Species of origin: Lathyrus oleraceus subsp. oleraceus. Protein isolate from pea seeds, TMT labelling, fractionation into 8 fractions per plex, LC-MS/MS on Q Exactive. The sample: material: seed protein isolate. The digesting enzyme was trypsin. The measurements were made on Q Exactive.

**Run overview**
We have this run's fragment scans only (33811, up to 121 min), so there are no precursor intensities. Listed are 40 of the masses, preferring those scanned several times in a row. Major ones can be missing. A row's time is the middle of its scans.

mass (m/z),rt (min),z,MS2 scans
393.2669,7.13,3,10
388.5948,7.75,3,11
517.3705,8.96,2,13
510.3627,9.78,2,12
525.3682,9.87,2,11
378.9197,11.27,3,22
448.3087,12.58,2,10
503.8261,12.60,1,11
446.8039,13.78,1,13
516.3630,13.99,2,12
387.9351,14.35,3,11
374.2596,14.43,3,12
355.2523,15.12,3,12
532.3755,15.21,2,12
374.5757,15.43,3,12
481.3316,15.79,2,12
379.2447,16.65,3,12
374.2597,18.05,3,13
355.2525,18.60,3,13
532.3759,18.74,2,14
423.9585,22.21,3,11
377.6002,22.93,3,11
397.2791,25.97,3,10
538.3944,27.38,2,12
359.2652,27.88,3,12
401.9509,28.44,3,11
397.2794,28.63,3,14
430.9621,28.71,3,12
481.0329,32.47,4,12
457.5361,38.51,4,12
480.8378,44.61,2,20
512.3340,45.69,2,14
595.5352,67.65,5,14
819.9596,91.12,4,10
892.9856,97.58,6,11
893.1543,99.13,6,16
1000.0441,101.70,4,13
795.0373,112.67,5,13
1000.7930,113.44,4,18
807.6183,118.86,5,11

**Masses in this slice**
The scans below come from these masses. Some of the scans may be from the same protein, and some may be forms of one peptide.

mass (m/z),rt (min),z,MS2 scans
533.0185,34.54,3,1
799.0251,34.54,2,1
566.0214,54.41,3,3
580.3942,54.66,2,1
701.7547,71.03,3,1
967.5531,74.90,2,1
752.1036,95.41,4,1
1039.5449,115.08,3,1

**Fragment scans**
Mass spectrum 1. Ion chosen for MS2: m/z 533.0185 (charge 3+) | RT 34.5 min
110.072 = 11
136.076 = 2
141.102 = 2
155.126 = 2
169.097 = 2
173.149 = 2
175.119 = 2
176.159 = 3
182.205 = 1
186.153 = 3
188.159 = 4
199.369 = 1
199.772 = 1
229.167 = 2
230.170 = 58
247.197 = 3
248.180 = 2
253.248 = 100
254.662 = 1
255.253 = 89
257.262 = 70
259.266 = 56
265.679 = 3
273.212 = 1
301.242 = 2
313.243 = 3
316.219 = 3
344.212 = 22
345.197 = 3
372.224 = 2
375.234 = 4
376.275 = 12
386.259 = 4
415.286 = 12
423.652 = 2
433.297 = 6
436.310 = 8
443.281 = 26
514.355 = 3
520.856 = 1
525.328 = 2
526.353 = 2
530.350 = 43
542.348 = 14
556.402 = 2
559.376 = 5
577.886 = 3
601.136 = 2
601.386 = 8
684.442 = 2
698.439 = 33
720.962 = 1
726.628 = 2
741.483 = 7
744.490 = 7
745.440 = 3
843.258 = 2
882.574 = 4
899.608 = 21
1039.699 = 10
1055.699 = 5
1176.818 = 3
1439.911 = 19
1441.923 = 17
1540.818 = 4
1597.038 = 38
Matched peaks: {"230.170": "whole tag", "265.679": "y3^2", "316.219": "a1", "344.212": "b1", "376.275": "y1", "415.286": "a2", "433.297": "y2", "443.281": "b2", "514.355": "a3", "525.328": "b3-17", "526.353": "int. K(tmt)PA", "530.350": "y3", "542.348": "b3", "556.402": "int. VVK(tmt)", "577.886": "y7^2", "601.386": "y4", "698.439": "y5", "882.574": "b4-17", "899.608": "b4", "1055.699": "y6", "1597.038": "precursor"}
Top candidate: (tmt)-NVVK(tmt)PAPGK(tmt)
Chance of being right: 99%

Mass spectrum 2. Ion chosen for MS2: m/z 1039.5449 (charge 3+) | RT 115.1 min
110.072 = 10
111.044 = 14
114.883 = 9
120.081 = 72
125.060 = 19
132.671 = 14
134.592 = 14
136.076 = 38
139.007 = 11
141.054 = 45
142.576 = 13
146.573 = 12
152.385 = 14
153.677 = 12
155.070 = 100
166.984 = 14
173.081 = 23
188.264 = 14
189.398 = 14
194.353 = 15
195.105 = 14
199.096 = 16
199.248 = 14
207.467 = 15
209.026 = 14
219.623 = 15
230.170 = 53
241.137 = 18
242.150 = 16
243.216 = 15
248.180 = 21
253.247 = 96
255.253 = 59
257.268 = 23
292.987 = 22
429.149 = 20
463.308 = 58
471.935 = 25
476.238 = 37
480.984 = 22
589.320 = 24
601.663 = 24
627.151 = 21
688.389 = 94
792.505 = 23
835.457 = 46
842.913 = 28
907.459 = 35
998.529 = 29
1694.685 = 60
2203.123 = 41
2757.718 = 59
Matched peaks: {"120.081": "F immonium", "136.076": "Y immonium", "230.170": "whole tag", "463.308": "y2", "476.238": "b2", "589.320": "b3", "688.389": "b4", "835.457": "b5", "998.529": "b6"}
Top candidate: (tmt)-MDLVFYTLQLGFFDMDFDLISK(tmt)
Chance of being right: 90%

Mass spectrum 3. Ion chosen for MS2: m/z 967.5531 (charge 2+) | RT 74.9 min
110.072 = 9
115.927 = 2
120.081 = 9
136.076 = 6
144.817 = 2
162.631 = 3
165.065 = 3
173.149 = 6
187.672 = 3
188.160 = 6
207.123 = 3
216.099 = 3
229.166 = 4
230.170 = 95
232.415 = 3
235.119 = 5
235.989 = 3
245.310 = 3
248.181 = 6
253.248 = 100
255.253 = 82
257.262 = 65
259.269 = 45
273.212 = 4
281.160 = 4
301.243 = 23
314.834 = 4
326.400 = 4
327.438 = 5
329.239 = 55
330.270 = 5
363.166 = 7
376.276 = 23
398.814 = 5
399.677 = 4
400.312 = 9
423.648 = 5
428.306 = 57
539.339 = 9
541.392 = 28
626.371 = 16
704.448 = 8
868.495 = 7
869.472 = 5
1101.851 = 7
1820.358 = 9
Matched peaks: {"120.081": "F immonium", "136.076": "Y immonium", "230.170": "whole tag", "301.243": "a1", "329.239": "b1", "363.166": "int. SQF", "376.276": "y1", "400.312": "a2", "428.306": "b2", "539.339": "y2", "541.392": "b3", "626.371": "y3", "704.448": "b4", "868.495": "y5"}
Top candidate: (tmt)-VVIYSQFLESYK(tmt)
Chance of being right: 99%

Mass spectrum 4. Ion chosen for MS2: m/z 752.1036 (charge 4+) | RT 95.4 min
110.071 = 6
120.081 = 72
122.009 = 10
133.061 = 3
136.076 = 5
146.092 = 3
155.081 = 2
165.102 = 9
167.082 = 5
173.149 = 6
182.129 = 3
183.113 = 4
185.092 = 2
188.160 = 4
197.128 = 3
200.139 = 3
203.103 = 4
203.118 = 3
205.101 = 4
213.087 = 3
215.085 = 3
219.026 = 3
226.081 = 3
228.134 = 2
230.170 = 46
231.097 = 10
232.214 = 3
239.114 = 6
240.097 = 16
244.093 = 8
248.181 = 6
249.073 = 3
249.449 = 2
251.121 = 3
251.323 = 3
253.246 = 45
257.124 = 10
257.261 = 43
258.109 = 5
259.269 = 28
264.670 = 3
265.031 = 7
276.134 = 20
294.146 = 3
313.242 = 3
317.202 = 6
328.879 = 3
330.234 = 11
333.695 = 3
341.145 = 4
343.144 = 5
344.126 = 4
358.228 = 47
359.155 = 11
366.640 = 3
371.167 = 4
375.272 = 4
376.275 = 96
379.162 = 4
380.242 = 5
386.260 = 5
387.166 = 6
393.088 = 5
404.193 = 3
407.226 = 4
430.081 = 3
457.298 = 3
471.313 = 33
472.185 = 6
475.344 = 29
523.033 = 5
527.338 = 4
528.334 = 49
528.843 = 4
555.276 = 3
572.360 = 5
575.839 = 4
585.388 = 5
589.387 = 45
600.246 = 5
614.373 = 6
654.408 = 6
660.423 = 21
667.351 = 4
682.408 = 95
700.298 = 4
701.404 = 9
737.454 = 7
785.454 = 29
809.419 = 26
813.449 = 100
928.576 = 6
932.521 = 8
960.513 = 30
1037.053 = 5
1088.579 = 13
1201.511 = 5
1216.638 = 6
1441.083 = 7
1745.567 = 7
Matched peaks: {"120.081": "F immonium", "155.081": "int. GP", "200.139": "int. QV-28", "203.103": "int. TE-28", "213.087": "int. TE-18", "228.134": "int. QV", "230.170": "whole tag", "231.097": "int. TE", "240.097": "int. EQ-18", "244.093": "int. DQ", "249.073": "int. VC[+45.9877]", "257.124": "int. QQ", "258.109": "int. EQ", "265.031": "int. C[+45.9877]D", "276.134": "int. FQ", "330.234": "a1", "341.145": "int. TEQ-18", "343.144": "int. GPGM", "358.228": "b1", "359.155": "int. TEQ", "376.275": "y1", "393.088": "int. C[+45.9877]DQ", "404.193": "int. FQQ", "471.313": "b2", "475.344": "y2", "528.334": "b3", "572.360": "y3-17", "589.387": "y3", "660.423": "y4", "682.408": "b5", "785.454": "a6", "809.419": "y5", "813.449": "b6", "932.521": "a7", "960.513": "b7", "1088.579": "b8", "1201.511": "y8", "1216.638": "b9"}
Top candidate: [+229.1629]-QIGPGMFQQMTEQVC[+45.9877]DQC[+45.9877]ANVK[+229.1629]
Chance of being right: 90%

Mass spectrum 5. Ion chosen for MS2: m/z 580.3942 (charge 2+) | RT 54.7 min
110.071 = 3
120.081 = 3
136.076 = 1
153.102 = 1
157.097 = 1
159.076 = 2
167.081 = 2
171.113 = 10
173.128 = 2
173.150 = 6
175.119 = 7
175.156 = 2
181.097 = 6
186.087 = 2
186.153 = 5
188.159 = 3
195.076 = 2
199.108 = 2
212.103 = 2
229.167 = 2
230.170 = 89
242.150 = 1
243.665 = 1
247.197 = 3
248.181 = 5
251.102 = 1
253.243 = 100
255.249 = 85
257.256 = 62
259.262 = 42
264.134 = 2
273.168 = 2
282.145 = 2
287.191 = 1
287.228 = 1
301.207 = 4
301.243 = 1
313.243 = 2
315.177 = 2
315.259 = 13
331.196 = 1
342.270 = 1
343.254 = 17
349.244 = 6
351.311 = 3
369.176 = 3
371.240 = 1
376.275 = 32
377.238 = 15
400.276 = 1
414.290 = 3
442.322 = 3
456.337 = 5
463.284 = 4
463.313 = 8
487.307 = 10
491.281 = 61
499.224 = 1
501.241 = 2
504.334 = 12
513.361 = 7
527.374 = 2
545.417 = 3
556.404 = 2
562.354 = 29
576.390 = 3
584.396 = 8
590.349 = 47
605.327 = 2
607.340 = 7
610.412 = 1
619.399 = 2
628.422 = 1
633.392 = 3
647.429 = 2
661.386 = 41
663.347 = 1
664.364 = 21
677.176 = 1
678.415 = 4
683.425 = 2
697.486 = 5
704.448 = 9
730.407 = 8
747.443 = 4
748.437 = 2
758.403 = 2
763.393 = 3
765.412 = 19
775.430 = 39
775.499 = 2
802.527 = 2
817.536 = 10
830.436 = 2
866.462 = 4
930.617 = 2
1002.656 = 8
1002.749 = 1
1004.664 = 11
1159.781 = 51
Matched peaks: {"230.170": "whole tag", "315.259": "a1", "343.254": "b1", "376.275": "y1", "456.337": "b2", "463.313": "y2", "513.361": "b3", "556.404": "a4", "576.390": "y3", "584.396": "b4", "647.429": "y4", "697.486": "b5", "704.448": "y5", "817.536": "y6", "1159.781": "precursor"}
Top candidate: (tmt)-ILGAISK(tmt)
Chance of being right: 85%

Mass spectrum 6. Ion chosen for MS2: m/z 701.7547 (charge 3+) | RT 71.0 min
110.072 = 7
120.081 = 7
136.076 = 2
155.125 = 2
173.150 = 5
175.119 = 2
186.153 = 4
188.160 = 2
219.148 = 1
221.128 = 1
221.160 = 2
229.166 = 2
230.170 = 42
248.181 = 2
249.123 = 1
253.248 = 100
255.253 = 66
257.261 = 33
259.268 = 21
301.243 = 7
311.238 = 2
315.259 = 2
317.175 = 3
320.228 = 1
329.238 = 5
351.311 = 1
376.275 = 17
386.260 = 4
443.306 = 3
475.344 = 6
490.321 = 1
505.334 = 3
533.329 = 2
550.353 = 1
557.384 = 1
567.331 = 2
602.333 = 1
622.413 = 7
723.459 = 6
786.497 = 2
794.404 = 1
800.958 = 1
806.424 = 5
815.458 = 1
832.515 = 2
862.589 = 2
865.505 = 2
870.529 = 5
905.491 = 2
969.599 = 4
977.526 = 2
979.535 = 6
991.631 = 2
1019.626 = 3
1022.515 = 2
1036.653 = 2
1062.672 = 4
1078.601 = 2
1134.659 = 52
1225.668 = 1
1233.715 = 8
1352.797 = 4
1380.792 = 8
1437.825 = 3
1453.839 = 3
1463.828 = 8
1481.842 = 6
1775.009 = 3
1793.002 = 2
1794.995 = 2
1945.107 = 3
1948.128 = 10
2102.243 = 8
Matched peaks: {"120.081": "F immonium", "230.170": "whole tag", "301.243": "a1", "329.238": "b1", "376.275": "y1", "386.260": "b2", "475.344": "y2", "505.334": "a3", "533.329": "b3", "602.333": "int. K(tmt)ED", "622.413": "y3", "723.459": "y4", "870.529": "y5", "969.599": "y6", "991.631": "a5", "1019.626": "b5", "1134.659": "b6", "1233.715": "b7", "1352.797": "a8", "1380.792": "b8", "1453.839": "a9", "1463.828": "b9-18", "1481.842": "b9", "1775.009": "y11"}
Top candidate: (tmt)-VGFK(tmt)EDVFTFVK(tmt)
Chance of being right: 99%

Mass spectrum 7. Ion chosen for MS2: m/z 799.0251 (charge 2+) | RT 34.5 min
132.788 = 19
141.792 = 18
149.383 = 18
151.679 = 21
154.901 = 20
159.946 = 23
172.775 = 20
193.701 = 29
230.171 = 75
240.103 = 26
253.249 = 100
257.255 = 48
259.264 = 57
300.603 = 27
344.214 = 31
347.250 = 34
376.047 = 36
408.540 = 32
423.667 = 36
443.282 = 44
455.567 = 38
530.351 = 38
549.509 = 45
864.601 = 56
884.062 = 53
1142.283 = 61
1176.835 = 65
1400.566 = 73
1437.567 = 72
Same neutral mass as scan 1, at another charge and at about the same time. Recurring here: scan 1's b1, b2 and y3.
Matched peaks: {"230.171": "whole tag", "344.214": "b1", "443.282": "b2", "530.351": "y3"}
Top candidate: (tmt)-NVVK(tmt)PAPGK(tmt)
Chance of being right: 90%

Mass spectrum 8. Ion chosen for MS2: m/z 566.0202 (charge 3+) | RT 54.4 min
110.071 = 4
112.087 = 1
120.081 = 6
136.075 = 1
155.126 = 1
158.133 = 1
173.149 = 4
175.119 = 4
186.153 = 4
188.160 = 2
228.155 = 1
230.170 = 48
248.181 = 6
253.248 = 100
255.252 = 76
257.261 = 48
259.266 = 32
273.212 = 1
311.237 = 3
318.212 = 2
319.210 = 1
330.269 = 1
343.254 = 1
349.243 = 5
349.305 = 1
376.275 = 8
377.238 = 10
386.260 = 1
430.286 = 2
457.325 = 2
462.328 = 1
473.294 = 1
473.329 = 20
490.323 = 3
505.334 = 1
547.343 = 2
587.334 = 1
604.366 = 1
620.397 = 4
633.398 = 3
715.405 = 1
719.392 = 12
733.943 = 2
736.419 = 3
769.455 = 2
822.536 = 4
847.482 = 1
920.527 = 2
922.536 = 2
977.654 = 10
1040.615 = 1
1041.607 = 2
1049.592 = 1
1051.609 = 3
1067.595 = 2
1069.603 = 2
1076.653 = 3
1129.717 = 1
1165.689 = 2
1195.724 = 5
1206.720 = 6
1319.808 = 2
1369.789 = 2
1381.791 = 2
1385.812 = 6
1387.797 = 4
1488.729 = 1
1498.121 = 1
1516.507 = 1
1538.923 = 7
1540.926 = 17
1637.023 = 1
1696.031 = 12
Matched peaks: {"120.081": "F immonium", "230.170": "whole tag", "349.243": "a1", "376.275": "y1", "377.238": "b1", "462.328": "a2", "473.329": "y2", "490.323": "b2", "547.343": "b3", "604.366": "b4", "620.397": "y3", "719.392": "b5", "977.654": "y4", "1076.653": "b6", "1206.720": "y7", "1319.808": "y8", "1696.031": "precursor"}
Top candidate: (tmt)-FLGGDK(tmt)FPK(tmt)
Chance of being right: 99%

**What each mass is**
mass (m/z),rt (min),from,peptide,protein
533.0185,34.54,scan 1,(tmt)-NVVK(tmt)PAPGK(tmt),DnaJ protein ERDJ3B (A0A9D5AZZ0)
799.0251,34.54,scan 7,(tmt)-NVVK(tmt)PAPGK(tmt),DnaJ protein ERDJ3B (A0A9D5AZZ0)
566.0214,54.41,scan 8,(tmt)-FLGGDK(tmt)FPK(tmt),glutathione transferase (A0A9D4VYB3)
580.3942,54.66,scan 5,(tmt)-ILGAISK(tmt),glutathione transferase (A0A9D4VYB3)
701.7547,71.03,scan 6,(tmt)-VGFK(tmt)EDVFTFVK(tmt),26S proteasome regulatory subunit RPN7 (A0A9D4XE58)
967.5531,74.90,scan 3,(tmt)-VVIYSQFLESYK(tmt),26S proteasome regulatory subunit RPN7 (A0A9D4XE58)
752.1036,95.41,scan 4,[+229.1629]-QIGPGMFQQMTEQVC[+45.9877]DQC[+45.9877]ANVK[+229.1629],DnaJ protein ERDJ3B (A0A9D5AZZ0)
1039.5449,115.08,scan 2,(tmt)-MDLVFYTLQLGFFDMDFDLISK(tmt),26S proteasome regulatory subunit RPN7 (A0A9D4XE58)

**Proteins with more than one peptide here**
- Scans 1, 4 and 7: 2 peptides of DnaJ protein ERDJ3B (KIW84_030927, A0A9D5AZZ0). These scans cover residues 159-167 and 180-201 of its 343 residues.
- Scans 2, 3 and 6: 3 peptides of 26S proteasome regulatory subunit RPN7 (KIW84_041995, A0A9D4XE58). These scans cover residues 34-45, 137-158 and 300-311 of its 388 residues.
- Scans 5 and 8: 2 peptides of glutathione transferase (KIW84_076607, A0A9D4VYB3). These scans cover residues 110-116 and 179-187 of its 226 residues.